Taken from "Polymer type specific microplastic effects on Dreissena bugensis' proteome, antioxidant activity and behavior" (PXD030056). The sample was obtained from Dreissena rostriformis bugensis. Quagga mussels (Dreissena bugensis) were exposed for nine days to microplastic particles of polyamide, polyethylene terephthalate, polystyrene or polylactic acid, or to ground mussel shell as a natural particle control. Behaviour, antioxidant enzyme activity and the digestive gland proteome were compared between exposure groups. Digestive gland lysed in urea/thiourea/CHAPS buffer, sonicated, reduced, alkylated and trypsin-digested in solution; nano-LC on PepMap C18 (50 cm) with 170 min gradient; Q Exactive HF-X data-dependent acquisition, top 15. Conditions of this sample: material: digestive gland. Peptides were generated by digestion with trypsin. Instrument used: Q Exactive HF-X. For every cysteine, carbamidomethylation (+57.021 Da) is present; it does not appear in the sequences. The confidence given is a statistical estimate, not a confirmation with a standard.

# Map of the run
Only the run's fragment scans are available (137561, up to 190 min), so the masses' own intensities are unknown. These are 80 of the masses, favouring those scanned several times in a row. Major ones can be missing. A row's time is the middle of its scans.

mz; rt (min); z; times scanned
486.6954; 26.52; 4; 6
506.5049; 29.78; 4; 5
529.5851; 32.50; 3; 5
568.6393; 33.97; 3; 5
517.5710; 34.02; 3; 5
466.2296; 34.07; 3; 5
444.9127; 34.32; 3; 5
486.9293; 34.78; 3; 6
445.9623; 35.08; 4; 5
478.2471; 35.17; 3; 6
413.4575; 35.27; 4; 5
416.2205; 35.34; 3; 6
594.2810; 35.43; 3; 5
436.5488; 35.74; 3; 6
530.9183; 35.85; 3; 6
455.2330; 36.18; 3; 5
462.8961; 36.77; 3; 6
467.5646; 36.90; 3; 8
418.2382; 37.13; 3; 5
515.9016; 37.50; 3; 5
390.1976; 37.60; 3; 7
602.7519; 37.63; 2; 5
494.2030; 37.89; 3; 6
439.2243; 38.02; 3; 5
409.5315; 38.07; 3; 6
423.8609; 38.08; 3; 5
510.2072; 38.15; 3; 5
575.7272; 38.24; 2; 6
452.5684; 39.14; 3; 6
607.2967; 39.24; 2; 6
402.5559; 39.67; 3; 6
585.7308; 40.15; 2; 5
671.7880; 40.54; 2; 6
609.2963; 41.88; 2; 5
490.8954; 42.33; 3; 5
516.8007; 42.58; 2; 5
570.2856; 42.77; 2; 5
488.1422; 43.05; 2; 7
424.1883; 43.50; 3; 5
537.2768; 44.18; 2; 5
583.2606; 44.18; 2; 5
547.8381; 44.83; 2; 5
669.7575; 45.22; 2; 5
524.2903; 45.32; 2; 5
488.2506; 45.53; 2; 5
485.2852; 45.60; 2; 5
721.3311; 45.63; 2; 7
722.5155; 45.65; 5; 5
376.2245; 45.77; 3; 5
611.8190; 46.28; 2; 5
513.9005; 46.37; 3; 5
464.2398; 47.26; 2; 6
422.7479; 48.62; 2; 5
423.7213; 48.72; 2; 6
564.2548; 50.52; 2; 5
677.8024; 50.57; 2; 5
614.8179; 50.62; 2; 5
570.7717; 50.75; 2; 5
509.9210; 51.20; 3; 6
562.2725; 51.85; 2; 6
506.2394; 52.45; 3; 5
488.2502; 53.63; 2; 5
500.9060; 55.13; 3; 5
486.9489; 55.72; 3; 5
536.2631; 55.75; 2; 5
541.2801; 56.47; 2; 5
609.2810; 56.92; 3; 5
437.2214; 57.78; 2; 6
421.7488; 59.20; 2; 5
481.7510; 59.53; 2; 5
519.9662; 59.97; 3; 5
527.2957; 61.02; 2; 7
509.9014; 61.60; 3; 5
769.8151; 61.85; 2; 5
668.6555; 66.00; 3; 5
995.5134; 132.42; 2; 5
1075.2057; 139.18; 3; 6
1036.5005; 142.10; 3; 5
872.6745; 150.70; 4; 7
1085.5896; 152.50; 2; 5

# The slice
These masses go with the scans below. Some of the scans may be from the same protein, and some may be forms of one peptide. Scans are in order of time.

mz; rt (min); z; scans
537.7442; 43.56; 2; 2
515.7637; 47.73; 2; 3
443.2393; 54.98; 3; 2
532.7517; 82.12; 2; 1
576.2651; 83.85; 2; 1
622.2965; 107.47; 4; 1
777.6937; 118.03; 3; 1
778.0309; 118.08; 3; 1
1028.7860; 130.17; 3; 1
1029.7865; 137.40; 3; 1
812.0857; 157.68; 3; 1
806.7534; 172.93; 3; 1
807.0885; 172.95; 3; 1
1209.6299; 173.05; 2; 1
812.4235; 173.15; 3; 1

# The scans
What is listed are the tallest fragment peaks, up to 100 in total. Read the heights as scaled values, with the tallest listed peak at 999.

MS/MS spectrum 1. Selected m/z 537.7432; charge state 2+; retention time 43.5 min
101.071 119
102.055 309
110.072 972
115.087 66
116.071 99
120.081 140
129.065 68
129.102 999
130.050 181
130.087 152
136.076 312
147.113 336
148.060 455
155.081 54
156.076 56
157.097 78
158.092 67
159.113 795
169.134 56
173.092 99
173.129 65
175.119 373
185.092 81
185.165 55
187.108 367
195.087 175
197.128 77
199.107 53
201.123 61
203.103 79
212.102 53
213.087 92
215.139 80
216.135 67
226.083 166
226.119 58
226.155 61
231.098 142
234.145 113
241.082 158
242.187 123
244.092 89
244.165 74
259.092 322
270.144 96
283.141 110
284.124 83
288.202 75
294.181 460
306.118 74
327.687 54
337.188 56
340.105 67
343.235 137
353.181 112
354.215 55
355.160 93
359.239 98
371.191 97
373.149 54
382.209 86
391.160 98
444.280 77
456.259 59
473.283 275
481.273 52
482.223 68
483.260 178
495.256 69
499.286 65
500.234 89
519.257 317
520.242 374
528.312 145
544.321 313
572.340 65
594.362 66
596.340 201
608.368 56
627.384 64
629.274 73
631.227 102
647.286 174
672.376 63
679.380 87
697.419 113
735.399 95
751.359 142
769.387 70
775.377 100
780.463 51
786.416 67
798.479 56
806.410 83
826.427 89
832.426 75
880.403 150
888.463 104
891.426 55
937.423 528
Suggested sequence: HGESMMNLR
Confidence: 99%
Close rivals: -
From: 6-phosphofructo-2-kinase domain-containing protein (DPMN_003846, A0A9D4MMB4, Dreissena polymorpha)
Fragment matches:
102.055  imm. E
110.072  imm. H
158.092  y(1)-NH3
175.119  y(1)
195.087  b(2)
288.202  y(2)
306.118  b(3)-H2O
751.359  y(6)
880.403  y(7)
937.423  y(8)
Probable co-eluting peptide: KPEGAITENQANAIR [z=3] - b(2) 226.155, y(3) 359.239, y(4) 473.283, b(5) 483.260, y(5) 544.321, b(6) 596.340, y(6) 672.376, b(8) 826.427

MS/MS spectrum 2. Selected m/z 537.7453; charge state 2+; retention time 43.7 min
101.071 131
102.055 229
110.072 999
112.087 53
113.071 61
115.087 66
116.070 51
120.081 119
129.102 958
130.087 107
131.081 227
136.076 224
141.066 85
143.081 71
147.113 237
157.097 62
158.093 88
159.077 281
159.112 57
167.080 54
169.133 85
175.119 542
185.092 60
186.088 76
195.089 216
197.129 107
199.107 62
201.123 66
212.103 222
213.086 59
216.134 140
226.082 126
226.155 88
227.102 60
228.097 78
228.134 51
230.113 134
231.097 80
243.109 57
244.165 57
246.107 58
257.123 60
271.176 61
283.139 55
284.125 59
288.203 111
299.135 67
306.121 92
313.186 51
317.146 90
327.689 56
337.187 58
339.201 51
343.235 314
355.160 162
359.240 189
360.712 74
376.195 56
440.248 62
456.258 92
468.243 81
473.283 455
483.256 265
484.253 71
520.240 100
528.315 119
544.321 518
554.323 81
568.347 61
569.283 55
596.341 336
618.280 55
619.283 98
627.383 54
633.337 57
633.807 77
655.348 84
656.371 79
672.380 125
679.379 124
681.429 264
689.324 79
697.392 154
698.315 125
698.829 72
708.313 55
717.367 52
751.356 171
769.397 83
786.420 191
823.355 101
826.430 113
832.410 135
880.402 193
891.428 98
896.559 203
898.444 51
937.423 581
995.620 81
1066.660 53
Same precursor as scan 1 and at about the same time. The peaks in common include that scan's b(2), y(1), y(2), y(6), y(7) and y(8).
Suggested sequence: HGESMMNLR
Confidence: 99%
Close rivals: -
From: 6-phosphofructo-2-kinase domain-containing protein (DPMN_003846, A0A9D4MMB4, Dreissena polymorpha)
Fragment matches:
102.055  imm. E
110.072  imm. H
112.087  imm. R-NH3
158.093  y(1)-NH3
175.119  y(1)
195.089  b(2)
271.176  y(2)-NH3
288.203  y(2)
306.121  b(3)-H2O
751.356  y(6)
880.402  y(7)
937.423  y(8)
Probable co-eluting peptide: KPEGAITENQANAIR [z=3] - b(2) 226.155, y(3) 359.240, y(4) 473.283, b(5) 483.256, y(5) 544.321, b(6) 596.341, y(6) 672.380, b(7) 697.392, y(7) 786.420, b(8) 826.430

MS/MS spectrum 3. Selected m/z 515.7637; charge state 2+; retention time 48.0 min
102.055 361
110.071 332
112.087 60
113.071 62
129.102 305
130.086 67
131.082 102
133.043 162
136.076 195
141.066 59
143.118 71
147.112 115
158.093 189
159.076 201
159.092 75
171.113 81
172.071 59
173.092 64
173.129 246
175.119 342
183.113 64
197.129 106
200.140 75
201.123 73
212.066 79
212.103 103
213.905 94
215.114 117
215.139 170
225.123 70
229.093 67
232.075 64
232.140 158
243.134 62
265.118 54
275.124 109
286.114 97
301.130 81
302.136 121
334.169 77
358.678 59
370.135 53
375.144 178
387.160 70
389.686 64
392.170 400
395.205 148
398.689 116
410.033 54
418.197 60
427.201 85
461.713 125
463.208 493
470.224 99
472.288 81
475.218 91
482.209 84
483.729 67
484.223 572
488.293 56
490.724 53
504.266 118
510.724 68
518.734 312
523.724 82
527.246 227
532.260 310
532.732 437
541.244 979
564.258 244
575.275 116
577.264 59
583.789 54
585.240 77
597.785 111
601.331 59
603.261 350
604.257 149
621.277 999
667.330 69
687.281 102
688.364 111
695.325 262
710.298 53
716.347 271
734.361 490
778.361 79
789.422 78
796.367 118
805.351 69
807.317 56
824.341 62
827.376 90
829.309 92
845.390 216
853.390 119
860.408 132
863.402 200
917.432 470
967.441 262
Suggested sequence: IGGDSELSPR
Confidence: 90%
Close rivals: -
From: 6-phosphofructo-2-kinase domain-containing protein (DPMN_003846, A0A9D4MMB4, Dreissena polymorpha)
Fragment matches:
102.055  imm. E
112.087  imm. R-NH3
143.118  a(2)
158.093  y(1)-NH3
171.113  b(2)
175.119  y(1)
200.140  a(3)
472.288  y(4)
601.331  y(5)
688.364  y(6)
860.408  y(8)
917.432  y(9)
Probable co-eluting peptide: TGVHHYTGNNIELGTACGR [z=4] - b(2) 159.076, y(2) 232.140, y(3) 392.170, b(4) 395.205, y(4) 463.208, b(5) 532.260, y(5) 564.258, y(6) 621.277, b(6) 695.325, y(7) 734.361, b(8) 853.390, y(8) 863.402, b(9) 967.441

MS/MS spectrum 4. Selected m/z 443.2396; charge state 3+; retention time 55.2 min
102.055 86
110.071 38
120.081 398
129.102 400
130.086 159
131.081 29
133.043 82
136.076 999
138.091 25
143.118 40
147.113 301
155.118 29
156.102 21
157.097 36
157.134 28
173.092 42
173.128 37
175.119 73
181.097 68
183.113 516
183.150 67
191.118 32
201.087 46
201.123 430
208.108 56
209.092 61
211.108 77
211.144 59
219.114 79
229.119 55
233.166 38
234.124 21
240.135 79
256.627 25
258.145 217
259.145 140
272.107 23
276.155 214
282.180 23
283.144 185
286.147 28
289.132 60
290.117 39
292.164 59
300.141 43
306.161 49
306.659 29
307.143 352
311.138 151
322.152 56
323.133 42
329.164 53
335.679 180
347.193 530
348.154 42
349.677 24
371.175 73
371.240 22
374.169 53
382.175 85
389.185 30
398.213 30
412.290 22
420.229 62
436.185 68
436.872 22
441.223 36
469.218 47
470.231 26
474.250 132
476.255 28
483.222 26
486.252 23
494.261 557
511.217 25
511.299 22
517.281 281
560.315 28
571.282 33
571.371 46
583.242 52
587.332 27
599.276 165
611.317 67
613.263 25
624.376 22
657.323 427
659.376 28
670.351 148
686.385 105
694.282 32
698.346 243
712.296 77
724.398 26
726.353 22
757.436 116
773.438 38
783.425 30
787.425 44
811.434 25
Suggested sequence: SPEREVIPICK
Confidence: 99%
Close rivals: -
From: NADP-dependent oxidoreductase domain-containing protein (DPMN_057833, A0A9D4HCP2, Dreissena polymorpha)
Fragment matches:
102.055  imm. E
129.102  y(1)-H2O
130.086  y(1)-NH3
133.043  imm. C(cam)
147.113  y(1)
157.097  a(2)
259.145  y(4)^2+
289.132  y(2)-H2O
290.117  y(2)-NH3
300.141  b(5)^2+
307.143  y(2)
349.677  b(6)^2+
420.229  y(3)
470.231  b(4)
517.281  y(4)
571.282  a(5)
599.276  b(5)
670.351  a(6)
698.346  b(6)
811.434  b(7)
Probable co-eluting peptide: KGLIPAMR [z=2] - y(1) 175.119, y(2) 306.161, b(4) 412.290, y(4) 474.250, y(5) 587.332, y(7) 757.436

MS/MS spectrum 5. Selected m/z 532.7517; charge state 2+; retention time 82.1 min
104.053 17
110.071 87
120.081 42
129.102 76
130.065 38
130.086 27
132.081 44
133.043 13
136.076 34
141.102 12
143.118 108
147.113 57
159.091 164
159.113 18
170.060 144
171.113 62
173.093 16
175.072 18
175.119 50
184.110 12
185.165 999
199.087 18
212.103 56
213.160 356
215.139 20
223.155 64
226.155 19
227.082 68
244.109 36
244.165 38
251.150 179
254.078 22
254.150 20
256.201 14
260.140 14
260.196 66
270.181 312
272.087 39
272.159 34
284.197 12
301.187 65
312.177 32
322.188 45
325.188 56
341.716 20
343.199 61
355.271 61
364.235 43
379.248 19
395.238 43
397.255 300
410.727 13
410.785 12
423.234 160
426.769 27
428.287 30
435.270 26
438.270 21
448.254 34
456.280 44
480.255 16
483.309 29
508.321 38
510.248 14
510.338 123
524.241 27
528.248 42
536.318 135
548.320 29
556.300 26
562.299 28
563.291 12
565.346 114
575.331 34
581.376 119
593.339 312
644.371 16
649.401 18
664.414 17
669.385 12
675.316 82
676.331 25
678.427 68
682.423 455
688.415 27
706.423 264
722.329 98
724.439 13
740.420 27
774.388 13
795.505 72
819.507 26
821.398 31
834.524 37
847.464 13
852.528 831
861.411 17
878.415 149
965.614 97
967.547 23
Suggested sequence: WGVCNFGPK
Confidence: 90%
Close rivals: -
From: NADP-dependent oxidoreductase domain-containing protein (DPMN_057833, A0A9D4HCP2, Dreissena polymorpha)
Fragment matches:
120.081  imm. F
129.102  y(1)-H2O
130.086  y(1)-NH3
133.043  imm. C(cam)
147.113  y(1)
159.091  imm. W
226.155  y(2)-H2O
244.109  b(2)
244.165  y(2)
301.187  y(3)
448.254  y(4)
524.241  precursor-NH3^2+
562.299  y(5)
722.329  y(6)
821.398  y(7)
878.415  y(8)

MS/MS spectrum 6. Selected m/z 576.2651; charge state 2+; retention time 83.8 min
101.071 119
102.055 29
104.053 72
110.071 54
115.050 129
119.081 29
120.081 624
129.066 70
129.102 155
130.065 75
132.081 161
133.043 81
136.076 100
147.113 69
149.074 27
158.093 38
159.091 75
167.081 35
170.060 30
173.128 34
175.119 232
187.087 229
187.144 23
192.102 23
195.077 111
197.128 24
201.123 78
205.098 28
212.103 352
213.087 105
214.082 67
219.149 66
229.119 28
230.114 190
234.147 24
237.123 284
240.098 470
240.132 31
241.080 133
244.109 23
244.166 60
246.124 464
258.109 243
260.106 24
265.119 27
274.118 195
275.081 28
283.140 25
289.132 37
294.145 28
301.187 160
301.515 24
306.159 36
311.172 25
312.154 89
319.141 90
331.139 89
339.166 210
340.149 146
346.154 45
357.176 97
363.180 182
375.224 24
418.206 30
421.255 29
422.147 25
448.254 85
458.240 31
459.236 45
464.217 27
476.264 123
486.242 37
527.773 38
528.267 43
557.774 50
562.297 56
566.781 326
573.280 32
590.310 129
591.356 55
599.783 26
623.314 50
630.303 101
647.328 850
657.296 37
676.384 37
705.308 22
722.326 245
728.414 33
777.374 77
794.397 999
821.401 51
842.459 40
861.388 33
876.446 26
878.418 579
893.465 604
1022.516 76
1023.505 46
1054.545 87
Compared with scan 5, the neutral mass is about 87.03 Da heavier. Shared peaks include scan 5's y(1), y(2), y(3), y(4), y(5), y(6), y(7) and y(8). Shifted by that mass: scan 5's b(2) to 331.139 (b(3) here).
Suggested sequence: SWGVCNFGPK
Confidence: 90%
Close rivals: -
From: NADP-dependent oxidoreductase domain-containing protein (DPMN_057833, A0A9D4HCP2, Dreissena polymorpha)
Fragment matches:
120.081  imm. F
129.102  y(1)-H2O
133.043  imm. C(cam)
147.113  y(1)
159.091  imm. W
244.166  y(2)
246.124  a(2)
274.118  b(2)
301.187  y(3)
319.141  internal NFG
331.139  b(3)
422.147  internal CNF
448.254  y(4)
562.297  y(5)
705.308  y(6)-NH3
722.326  y(6)
821.401  y(7)
861.388  y(8)-NH3
878.418  y(8)

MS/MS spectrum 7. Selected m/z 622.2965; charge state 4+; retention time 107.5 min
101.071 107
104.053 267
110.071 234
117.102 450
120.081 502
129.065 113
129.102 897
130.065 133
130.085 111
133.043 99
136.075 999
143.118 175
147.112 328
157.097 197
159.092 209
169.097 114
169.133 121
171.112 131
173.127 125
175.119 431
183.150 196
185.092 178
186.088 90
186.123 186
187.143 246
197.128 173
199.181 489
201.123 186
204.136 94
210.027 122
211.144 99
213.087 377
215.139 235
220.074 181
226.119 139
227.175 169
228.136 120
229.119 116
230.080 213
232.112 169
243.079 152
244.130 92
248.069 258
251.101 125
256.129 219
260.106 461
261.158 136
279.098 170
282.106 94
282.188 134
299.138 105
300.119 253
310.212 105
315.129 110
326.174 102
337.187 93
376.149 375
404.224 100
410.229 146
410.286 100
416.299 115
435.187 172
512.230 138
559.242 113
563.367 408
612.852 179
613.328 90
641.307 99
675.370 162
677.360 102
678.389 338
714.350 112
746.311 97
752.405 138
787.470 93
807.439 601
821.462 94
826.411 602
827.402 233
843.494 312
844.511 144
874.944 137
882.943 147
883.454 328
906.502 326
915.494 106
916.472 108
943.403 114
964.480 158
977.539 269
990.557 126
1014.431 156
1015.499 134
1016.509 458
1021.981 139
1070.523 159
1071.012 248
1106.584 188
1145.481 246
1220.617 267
Suggested sequence: VCSPDYLGMDKNEAVEDFLKR
Confidence: 99%
Close rivals: -
From: 6-phosphofructo-2-kinase domain-containing protein (DPMN_003846, A0A9D4MMB4, Dreissena polymorpha)
Fragment matches:
104.053  imm. M
120.081  imm. F
133.043  imm. C(cam)
136.075  imm. Y
175.119  y(1)
232.112  a(2)
260.106  b(2)
282.106  internal SPD-H2O
282.188  y(4)^2+
300.119  internal SPD
315.129  internal NEA
376.149  internal PDY
404.224  y(6)^2+
416.299  y(3)
563.367  y(4)
678.389  y(5)
746.311  b(13)-H2O^2+
807.439  y(6)
826.411  y(14)^2+
882.943  y(15)^2+
906.502  y(7)
964.480  y(16)^2+
977.539  y(8)
1021.981  y(17)^2+
1070.523  y(18)^2+
1106.584  y(9)
1220.617  y(10)

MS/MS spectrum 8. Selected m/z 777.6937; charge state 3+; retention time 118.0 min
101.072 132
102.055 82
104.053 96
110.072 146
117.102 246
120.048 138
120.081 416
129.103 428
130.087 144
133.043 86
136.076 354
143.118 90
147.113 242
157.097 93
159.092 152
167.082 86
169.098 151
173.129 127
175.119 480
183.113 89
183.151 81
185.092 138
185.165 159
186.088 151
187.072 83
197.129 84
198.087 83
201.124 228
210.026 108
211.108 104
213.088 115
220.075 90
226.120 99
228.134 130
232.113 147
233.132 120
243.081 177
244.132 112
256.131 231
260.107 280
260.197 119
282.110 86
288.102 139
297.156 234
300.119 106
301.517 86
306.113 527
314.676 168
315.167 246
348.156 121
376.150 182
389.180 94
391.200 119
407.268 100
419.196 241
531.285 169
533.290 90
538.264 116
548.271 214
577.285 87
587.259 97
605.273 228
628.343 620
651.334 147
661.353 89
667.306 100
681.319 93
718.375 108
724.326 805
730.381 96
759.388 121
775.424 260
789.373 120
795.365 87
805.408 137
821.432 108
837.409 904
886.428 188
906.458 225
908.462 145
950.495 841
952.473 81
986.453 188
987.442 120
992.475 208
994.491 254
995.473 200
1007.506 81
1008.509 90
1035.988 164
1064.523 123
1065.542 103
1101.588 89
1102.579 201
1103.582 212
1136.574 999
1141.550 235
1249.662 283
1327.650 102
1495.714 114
Suggested sequence: VCSPDYLGMDKNEAVEDFLK picked at isotope +1
Confidence: 99%
Close rivals: -
From: 6-phosphofructo-2-kinase domain-containing protein (DPMN_003846, A0A9D4MMB4, Dreissena polymorpha)
Fragment matches:
102.055  imm. E
104.053  imm. M
120.081  imm. F
129.103  y(1)-H2O
130.087  y(1)-NH3
133.043  imm. C(cam)
136.076  imm. Y
147.113  y(1)
232.113  a(2)
260.107  b(2)
260.197  y(2)
407.268  y(3)
651.334  y(5)
821.432  y(7)
886.428  y(15)^2+
950.495  y(8)
992.475  y(17)^2+
1035.988  y(18)^2+
1064.523  y(9)
1495.714  y(13)

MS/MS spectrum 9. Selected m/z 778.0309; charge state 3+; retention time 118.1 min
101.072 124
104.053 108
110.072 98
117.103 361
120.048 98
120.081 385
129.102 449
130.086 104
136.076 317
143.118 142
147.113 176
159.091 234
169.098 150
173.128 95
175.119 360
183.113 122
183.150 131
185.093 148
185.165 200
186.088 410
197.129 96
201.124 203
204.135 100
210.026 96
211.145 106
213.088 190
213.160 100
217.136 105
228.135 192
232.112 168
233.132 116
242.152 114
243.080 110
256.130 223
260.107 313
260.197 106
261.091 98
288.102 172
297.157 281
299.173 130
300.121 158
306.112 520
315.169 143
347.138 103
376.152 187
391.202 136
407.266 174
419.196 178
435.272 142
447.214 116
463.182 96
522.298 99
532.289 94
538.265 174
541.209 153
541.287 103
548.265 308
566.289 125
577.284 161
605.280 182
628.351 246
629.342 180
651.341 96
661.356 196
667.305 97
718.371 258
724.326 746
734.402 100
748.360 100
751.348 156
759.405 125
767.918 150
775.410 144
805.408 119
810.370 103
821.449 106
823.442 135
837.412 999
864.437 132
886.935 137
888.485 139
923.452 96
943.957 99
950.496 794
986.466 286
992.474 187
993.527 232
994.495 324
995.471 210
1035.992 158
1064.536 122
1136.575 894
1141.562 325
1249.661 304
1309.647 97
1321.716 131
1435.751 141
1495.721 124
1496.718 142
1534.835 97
Suggested sequence: VCSPDYLGMDKNEAVEDFLK picked at isotope +2
Confidence: 99%
Close rivals: -
From: 6-phosphofructo-2-kinase domain-containing protein (DPMN_003846, A0A9D4MMB4, Dreissena polymorpha)
Fragment matches:
104.053  imm. M
120.081  imm. F
129.102  y(1)-H2O
130.086  y(1)-NH3
136.076  imm. Y
147.113  y(1)
204.135  y(3)^2+
232.112  a(2)
260.107  b(2)
260.197  y(2)
300.121  internal SPD
347.138  b(3)
376.152  internal PDY
407.266  y(3)
463.182  internal SPDY
522.298  y(4)
541.209  b(5)-H2O
651.341  y(5)
748.360  y(13)^2+
821.449  y(7)
943.957  y(16)^2+
950.496  y(8)
992.474  y(17)^2+
1035.992  y(18)^2+
1064.536  y(9)
1495.721  y(13)
1496.718  y(13) iso1

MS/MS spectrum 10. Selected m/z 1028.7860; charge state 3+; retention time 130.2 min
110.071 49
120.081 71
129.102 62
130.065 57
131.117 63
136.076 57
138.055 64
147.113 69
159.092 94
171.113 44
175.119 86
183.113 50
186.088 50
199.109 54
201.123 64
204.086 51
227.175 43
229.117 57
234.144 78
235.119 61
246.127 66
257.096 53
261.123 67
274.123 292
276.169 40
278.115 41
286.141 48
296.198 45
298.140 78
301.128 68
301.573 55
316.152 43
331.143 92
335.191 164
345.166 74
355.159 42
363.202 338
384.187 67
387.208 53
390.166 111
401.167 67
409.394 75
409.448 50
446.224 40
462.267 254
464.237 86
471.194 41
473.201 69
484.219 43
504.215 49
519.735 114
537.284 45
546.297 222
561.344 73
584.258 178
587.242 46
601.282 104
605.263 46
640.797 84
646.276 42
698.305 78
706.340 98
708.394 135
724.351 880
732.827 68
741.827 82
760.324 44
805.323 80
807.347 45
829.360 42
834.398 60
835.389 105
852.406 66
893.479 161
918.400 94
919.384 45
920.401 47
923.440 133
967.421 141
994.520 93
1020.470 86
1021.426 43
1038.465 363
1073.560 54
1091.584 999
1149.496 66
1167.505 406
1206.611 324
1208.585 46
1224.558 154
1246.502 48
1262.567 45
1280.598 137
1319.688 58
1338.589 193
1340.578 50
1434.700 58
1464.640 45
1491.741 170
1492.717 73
Suggested sequence: ICLGCWQMNGNNANINWDAQPYETSK
Confidence: 99%
Close rivals: -
From: NADP-dependent oxidoreductase domain-containing protein (DPMN_057833, A0A9D4HCP2, Dreissena polymorpha)
Fragment matches:
129.102  y(1)-H2O
136.076  imm. Y
147.113  y(1)
159.092  y(3)-H2O^2+
234.144  y(2)
246.127  a(2)
274.123  b(2)
331.143  internal CLG
335.191  y(3)
387.208  b(3)
390.166  internal PYE
446.224  y(4)-H2O
464.237  y(4)
519.735  y(9)^2+
706.340  y(6)-H2O
724.351  y(6)
834.398  y(7)-H2O
835.389  y(7)-NH3
852.406  y(7)
918.400  b(7)
923.440  y(8)
1020.470  y(9)-H2O
1038.465  y(9)
1224.558  y(10)
1338.589  y(11)
1340.578  y(23)-H2O^2+
Probable co-eluting peptide: HPQPSFGTDAEIDSLGDLDPTGQFVVSTR [z=3] - y(1) 175.119, b(2) 235.119, y(4) 462.267, y(8) 893.479, b(9) 967.421, y(10) 1091.584, b(11) 1167.505, y(11) 1206.611, y(12) 1319.688, y(14) 1491.741

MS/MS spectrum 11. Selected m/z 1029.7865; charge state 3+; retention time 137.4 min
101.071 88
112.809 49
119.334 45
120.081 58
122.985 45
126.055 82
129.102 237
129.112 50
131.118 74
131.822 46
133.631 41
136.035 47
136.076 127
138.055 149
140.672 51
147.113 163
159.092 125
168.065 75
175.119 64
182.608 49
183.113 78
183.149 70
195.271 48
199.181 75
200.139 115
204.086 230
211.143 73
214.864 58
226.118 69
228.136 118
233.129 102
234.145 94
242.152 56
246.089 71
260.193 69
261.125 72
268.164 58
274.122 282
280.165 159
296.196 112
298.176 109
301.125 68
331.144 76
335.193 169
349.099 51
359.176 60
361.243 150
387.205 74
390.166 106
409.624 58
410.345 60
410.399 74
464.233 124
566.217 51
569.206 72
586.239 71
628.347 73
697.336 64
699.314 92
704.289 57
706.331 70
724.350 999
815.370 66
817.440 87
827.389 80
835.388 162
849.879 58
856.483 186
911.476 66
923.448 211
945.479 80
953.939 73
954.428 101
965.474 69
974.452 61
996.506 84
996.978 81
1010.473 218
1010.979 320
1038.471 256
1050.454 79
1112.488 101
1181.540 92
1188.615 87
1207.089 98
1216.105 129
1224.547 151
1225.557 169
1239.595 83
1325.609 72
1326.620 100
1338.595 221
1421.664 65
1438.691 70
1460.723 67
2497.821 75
Suggested sequence: ICLGCWQMNGNNANINWDAQPYETSK picked at isotope +3
Confidence: 60%
Close rivals: ICLGCWQMN[Deamidated]GNNANINWDAQPYETSK picked at isotope +2 (prob. 20%); anything else (prob. 20%)
From: NADP-dependent oxidoreductase domain-containing protein (DPMN_057833, A0A9D4HCP2, Dreissena polymorpha), if the peptide is right
Fragment matches (top candidate):
101.071  imm. Q
129.102  y(1)-H2O
136.076  imm. Y
147.113  y(1)
159.092  y(3)-H2O^2+
234.145  y(2)
274.122  b(2)
331.144  internal CLG
335.193  y(3)
387.205  b(3)
390.166  internal PYE
464.233  y(4)
724.350  y(6)
835.388  y(7)-NH3
923.448  y(8)
1038.471  y(9)
1224.547  y(10)
1225.557  y(10) iso1
1338.595  y(11)

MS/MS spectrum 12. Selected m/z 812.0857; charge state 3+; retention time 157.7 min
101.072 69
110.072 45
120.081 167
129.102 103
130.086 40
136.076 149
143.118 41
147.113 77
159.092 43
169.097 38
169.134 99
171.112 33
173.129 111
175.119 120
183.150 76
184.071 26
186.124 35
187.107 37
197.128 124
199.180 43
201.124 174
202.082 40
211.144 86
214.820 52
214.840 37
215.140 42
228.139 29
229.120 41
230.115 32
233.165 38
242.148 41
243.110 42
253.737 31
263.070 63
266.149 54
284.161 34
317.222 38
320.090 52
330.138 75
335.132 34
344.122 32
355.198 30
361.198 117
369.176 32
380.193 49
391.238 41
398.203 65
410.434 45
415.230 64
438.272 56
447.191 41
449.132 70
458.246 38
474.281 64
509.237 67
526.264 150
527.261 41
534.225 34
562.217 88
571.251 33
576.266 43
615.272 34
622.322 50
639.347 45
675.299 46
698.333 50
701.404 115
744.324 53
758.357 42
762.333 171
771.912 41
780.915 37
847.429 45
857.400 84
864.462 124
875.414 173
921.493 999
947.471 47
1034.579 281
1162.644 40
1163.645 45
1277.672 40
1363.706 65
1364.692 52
Suggested sequence: SLIDM[Oxidation]GEIPVSNQIGYNLLWR
Confidence: 99%
Close rivals: -
From: NADP-dependent oxidoreductase domain-containing protein (DPMN_057833, A0A9D4HCP2, Dreissena polymorpha)
Fragment matches:
101.072  imm. Q
136.076  imm. Y
143.118  internal IG-CO
159.092  imm. W
169.097  internal VS-H2O
169.134  internal PV-CO
171.112  internal IG
173.129  a(2)
175.119  y(1)
183.150  internal IP-CO
184.071  internal SN-H2O
187.107  internal VS
197.128  internal PV
201.124  b(2)
202.082  internal SN
211.144  internal IP
229.120  internal ID
242.148  internal QI
243.110  internal NQ
263.070  internal DM[Oxidation]
266.149  internal PVS-H2O
284.161  internal PVS
320.090  internal DM[Oxidation]G
330.138  internal SNQ
335.132  internal GYN
361.198  y(2)
398.203  internal PVSN
447.191  internal M[Oxidation]GEI
449.132  internal DM[Oxidation]GE
474.281  y(3)
526.264  internal PVSNQ
576.266  b(5)
615.272  b(6)-H2O
639.347  internal PVSNQI
698.333  b(7)-CH4SO
701.404  y(5)
744.324  b(7)-H2O
762.333  b(7)
771.912  y(13)-NH3^2+
857.400  b(8)-H2O
864.462  y(6)
875.414  b(8)
921.493  y(7)
1034.579  y(8)
1162.644  y(9)
1163.645  y(9) iso1
1363.706  y(11)

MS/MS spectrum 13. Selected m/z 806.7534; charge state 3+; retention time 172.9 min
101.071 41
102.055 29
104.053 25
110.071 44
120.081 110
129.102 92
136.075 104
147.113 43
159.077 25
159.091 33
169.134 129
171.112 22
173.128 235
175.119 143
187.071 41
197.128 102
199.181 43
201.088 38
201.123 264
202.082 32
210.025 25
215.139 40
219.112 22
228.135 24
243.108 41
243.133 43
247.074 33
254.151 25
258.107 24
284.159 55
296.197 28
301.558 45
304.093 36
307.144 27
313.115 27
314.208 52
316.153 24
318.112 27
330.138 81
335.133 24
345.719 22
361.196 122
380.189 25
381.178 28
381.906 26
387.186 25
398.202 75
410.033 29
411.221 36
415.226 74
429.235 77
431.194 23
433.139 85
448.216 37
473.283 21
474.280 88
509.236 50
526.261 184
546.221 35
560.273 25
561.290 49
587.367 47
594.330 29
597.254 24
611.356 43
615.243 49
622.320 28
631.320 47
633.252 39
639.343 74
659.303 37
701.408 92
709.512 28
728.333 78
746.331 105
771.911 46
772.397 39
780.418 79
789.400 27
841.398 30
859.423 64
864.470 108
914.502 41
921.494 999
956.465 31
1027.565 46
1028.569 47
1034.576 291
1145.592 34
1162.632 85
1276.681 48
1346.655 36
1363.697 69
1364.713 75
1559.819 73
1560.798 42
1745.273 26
Compared with scan 12, the neutral mass is about 16.00 Da lighter. Shared peaks include scan 12's y(2), y(3), y(5), y(6), y(7), y(8), y(9) and y(11). Moved by the same mass: scan 12's b(5) to 560.273, b(7) to 746.331, b(8) to 859.423.
Suggested sequence: SLIDMGEIPVSNQIGYNLLWR
Confidence: 99%
Close rivals: -
From: NADP-dependent oxidoreductase domain-containing protein (DPMN_057833, A0A9D4HCP2, Dreissena polymorpha)
Fragment matches:
101.071  imm. Q
102.055  imm. E
104.053  imm. M
136.075  imm. Y
159.077  internal GE-CO
159.091  imm. W
169.134  internal PV-CO
171.112  internal IG
173.128  a(2)
175.119  y(1)
187.071  internal GE
197.128  internal PV
201.123  b(2)
202.082  internal SN
215.139  internal EI-CO
228.135  internal NL
243.108  internal NQ
243.133  internal EI
247.074  internal DM
284.159  internal PVS
296.197  b(3)-H2O
304.093  internal DMG
314.208  b(3)
318.112  internal MGE
330.138  internal SNQ
335.133  internal GYN
361.196  y(2)
398.202  internal PVSN
411.221  b(4)-H2O
429.235  b(4)
431.194  internal MGEI
433.139  internal DMGE
448.216  internal IGYN
474.280  y(3)
526.261  internal PVSNQ
560.273  b(5)
587.367  y(4)
639.343  internal PVSNQI
701.408  y(5)
728.333  b(7)-H2O
746.331  b(7)
771.911  y(13)-NH3^2+
780.418  y(13)^2+
841.398  b(8)-H2O
859.423  b(8)
864.470  y(6)
921.494  y(7)
956.465  b(9)
1034.576  y(8)
1145.592  y(9)-NH3
1162.632  y(9)
1276.681  y(10)
1363.697  y(11)
1559.819  y(13)

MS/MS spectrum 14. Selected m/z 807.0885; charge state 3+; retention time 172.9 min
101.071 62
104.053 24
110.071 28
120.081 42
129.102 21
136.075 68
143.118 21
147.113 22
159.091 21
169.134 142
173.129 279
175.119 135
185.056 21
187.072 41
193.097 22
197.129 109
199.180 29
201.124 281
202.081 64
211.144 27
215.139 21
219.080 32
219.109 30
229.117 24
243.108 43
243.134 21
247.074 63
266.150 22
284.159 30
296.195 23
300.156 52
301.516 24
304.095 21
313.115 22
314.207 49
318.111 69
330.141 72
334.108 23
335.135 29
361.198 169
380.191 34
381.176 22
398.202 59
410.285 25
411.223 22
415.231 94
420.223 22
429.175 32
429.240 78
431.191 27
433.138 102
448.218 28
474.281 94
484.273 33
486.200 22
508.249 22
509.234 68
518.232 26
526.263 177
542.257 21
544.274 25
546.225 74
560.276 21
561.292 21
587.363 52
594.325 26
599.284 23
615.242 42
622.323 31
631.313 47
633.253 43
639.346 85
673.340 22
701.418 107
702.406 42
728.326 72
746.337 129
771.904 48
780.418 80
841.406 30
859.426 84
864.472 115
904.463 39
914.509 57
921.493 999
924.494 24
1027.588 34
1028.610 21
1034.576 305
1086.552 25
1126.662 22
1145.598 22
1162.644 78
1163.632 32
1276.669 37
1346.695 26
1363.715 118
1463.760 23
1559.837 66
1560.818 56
Suggested sequence: SLIDMGEIPVSNQIGYNLLWR picked at isotope +1
Confidence: 99%
Close rivals: -
From: NADP-dependent oxidoreductase domain-containing protein (DPMN_057833, A0A9D4HCP2, Dreissena polymorpha)
Fragment matches:
101.071  imm. Q
104.053  imm. M
136.075  imm. Y
159.091  imm. W
169.134  internal PV-CO
173.129  a(2)
175.119  y(1)
187.072  internal GE
197.129  internal PV
201.124  b(2)
202.081  internal SN
211.144  internal IP
215.139  internal EI-CO
219.080  internal DM-CO
229.117  internal ID
243.108  internal NQ
243.134  internal EI
247.074  internal DM
266.150  internal PVS-H2O
284.159  internal PVS
296.195  b(3)-H2O
300.156  internal GEI
304.095  internal DMG
314.207  b(3)
318.111  internal MGE
330.141  internal SNQ
335.135  internal GYN
361.198  y(2)
398.202  internal PVSN
411.223  b(4)-H2O
429.240  b(4)
433.138  internal DMGE
448.218  internal IGYN
474.281  y(3)
526.263  internal PVSNQ
542.257  b(5)-H2O
560.276  b(5)
587.363  y(4)
599.284  b(6)-H2O
639.346  internal PVSNQI
701.418  y(5)
728.326  b(7)-H2O
746.337  b(7)
771.904  y(13)-NH3^2+
780.418  y(13)^2+
841.406  b(8)-H2O
859.426  b(8)
864.472  y(6)
904.463  y(7)-NH3
921.493  y(7)
1034.576  y(8)
1145.598  y(9)-NH3
1162.644  y(9)
1276.669  y(10)
1346.695  y(11)-NH3
1363.715  y(11)
1559.837  y(13)

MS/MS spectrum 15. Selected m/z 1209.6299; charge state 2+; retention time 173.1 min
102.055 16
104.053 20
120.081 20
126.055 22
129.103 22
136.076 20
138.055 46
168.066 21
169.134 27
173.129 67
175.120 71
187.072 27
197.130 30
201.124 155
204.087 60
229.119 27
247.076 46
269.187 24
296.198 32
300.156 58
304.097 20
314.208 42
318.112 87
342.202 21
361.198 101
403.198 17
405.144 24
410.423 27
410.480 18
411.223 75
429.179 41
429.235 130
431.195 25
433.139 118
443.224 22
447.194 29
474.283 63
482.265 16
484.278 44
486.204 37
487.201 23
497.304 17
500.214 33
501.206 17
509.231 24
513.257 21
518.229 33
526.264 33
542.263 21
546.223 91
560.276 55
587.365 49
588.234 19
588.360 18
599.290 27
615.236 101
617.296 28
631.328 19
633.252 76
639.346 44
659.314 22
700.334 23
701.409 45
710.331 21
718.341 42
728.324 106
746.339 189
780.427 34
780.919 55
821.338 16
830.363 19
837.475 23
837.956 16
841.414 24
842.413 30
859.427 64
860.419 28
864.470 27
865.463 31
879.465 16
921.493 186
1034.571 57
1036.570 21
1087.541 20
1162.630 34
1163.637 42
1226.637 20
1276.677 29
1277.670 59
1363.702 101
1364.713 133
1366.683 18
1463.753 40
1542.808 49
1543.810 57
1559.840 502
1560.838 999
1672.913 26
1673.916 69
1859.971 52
Same neutral mass as scan 13, at another charge and at about the same time. The peaks in common include scan 13's y(6), y(7), y(8), y(9), y(10), y(11), y(13) and y(13)^2+.
Suggested sequence: SLIDMGEIPVSNQIGYNLLWR
Confidence: 99%
Close rivals: -
From: NADP-dependent oxidoreductase domain-containing protein (DPMN_057833, A0A9D4HCP2, Dreissena polymorpha)
Fragment matches:
102.055  imm. E
104.053  imm. M
136.076  imm. Y
169.134  internal PV-CO
173.129  a(2)
175.120  y(1)
187.072  internal GE
197.130  internal PV
201.124  b(2)
229.119  internal ID
247.076  internal DM
296.198  b(3)-H2O
300.156  internal GEI
304.097  internal DMG
314.208  b(3)
318.112  internal MGE
342.202  internal LID
361.198  y(2)
411.223  b(4)-H2O
429.235  b(4)
431.195  internal MGEI
433.139  internal DMGE
443.224  internal SNQI
474.283  y(3)
526.264  internal PVSNQ
542.263  b(5)-H2O
560.276  b(5)
587.365  y(4)
599.290  b(6)-H2O
617.296  b(6)
639.346  internal PVSNQI
701.409  y(5)
718.341  a(7)
728.324  b(7)-H2O
746.339  b(7)
780.427  y(13)^2+
841.414  b(8)-H2O
859.427  b(8)
864.470  y(6)
921.493  y(7)
1034.571  y(8)
1162.630  y(9)
1163.637  y(9) iso1
1276.677  y(10)
1363.702  y(11)
1364.713  y(11) iso1
1366.683  b(13)-H2O
1542.808  y(13)-NH3
1543.810  y(13)-NH3 iso1
1559.840  y(13)
1672.913  y(14)

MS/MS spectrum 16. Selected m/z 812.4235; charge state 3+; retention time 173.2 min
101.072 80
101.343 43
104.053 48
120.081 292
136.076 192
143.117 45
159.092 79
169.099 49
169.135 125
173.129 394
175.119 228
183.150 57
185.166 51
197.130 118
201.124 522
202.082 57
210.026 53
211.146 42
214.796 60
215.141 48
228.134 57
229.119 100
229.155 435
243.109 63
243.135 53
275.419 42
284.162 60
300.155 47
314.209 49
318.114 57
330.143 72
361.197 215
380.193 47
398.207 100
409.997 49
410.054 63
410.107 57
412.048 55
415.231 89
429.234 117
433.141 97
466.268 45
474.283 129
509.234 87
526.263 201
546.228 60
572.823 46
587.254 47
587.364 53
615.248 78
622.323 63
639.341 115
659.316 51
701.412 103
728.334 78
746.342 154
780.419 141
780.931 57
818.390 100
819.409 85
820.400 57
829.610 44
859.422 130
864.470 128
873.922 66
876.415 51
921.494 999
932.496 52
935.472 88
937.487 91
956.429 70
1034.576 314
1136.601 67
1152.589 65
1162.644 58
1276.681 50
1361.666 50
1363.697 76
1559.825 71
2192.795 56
Suggested sequence: SLIDMGEIP[Oxidation]VSNQIGYNLLWR picked at isotope +1
Confidence: 95%
Close rivals: SLIDM[Oxidation]GEIPVSNQIGYNLLWR picked at isotope +1 (prob. 5%)
From: NADP-dependent oxidoreductase domain-containing protein (DPMN_057833, A0A9D4HCP2, Dreissena polymorpha)
Fragment matches (top candidate):
101.072  imm. Q
104.053  imm. M
136.076  imm. Y
159.092  imm. W
173.129  a(2)
175.119  y(1)
201.124  b(2)
202.082  internal SN
215.141  internal EI-CO
228.134  internal NL
229.119  internal ID
243.109  internal NQ
243.135  internal EI
300.155  internal GEI
314.209  b(3)
318.114  internal MGE
330.143  internal SNQ
361.197  y(2)
429.234  b(4)
433.141  internal DMGE
474.283  y(3)
587.364  y(4)
701.412  y(5)
728.334  b(7)-H2O
746.342  b(7)
859.422  b(8)
864.470  y(6)
921.494  y(7)
1034.576  y(8)
1162.644  y(9)
1276.681  y(10)
1363.697  y(11)

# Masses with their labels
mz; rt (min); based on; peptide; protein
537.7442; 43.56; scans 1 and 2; HGESMMNLR; 6-phosphofructo-2-kinase domain-containing protein (A0A9D4MMB4)
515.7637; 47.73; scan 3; IGGDSELSPR; 6-phosphofructo-2-kinase domain-containing protein (A0A9D4MMB4)
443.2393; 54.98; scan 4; SPEREVIPICK; NADP-dependent oxidoreductase domain-containing protein (A0A9D4HCP2)
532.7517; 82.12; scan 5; WGVCNFGPK; NADP-dependent oxidoreductase domain-containing protein (A0A9D4HCP2)
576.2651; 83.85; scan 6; SWGVCNFGPK; NADP-dependent oxidoreductase domain-containing protein (A0A9D4HCP2)
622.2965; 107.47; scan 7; VCSPDYLGMDKNEAVEDFLKR; 6-phosphofructo-2-kinase domain-containing protein (A0A9D4MMB4)
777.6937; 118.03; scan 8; VCSPDYLGMDKNEAVEDFLK picked at isotope +1; 6-phosphofructo-2-kinase domain-containing protein (A0A9D4MMB4)
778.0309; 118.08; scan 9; VCSPDYLGMDKNEAVEDFLK picked at isotope +2; 6-phosphofructo-2-kinase domain-containing protein (A0A9D4MMB4)
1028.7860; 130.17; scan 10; ICLGCWQMNGNNANINWDAQPYETSK; NADP-dependent oxidoreductase domain-containing protein (A0A9D4HCP2)
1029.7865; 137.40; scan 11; ICLGCWQMNGNNANINWDAQPYETSK picked at isotope +3 (uncertain); NADP-dependent oxidoreductase domain-containing protein (A0A9D4HCP2), if the peptide is right
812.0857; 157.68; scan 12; SLIDM[Oxidation]GEIPVSNQIGYNLLWR; NADP-dependent oxidoreductase domain-containing protein (A0A9D4HCP2)
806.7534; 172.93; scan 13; SLIDMGEIPVSNQIGYNLLWR; NADP-dependent oxidoreductase domain-containing protein (A0A9D4HCP2)
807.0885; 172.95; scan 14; SLIDMGEIPVSNQIGYNLLWR picked at isotope +1; NADP-dependent oxidoreductase domain-containing protein (A0A9D4HCP2)
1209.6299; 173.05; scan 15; SLIDMGEIPVSNQIGYNLLWR; NADP-dependent oxidoreductase domain-containing protein (A0A9D4HCP2)
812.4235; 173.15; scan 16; SLIDMGEIP[Oxidation]VSNQIGYNLLWR picked at isotope +1 (site uncertain); NADP-dependent oxidoreductase domain-containing protein (A0A9D4HCP2)

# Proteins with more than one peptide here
- Scans 1, 2, 3, 7, 8 and 9: 4 peptides of 6-phosphofructo-2-kinase domain-containing protein (DPMN_003846, A0A9D4MMB4, Dreissena polymorpha). These scans cover residues 159-179, 242-250 and 253-262 of its 319 residues.
- Scans 4, 5, 6, 10, 12, 13, 14, 15 and 16: 5 peptides of NADP-dependent oxidoreductase domain-containing protein (DPMN_057833, A0A9D4HCP2, Dreissena polymorpha). These scans cover residues 16-41, 149-158 and 162-193 of its 377 residues. Scan 11 may belong here too.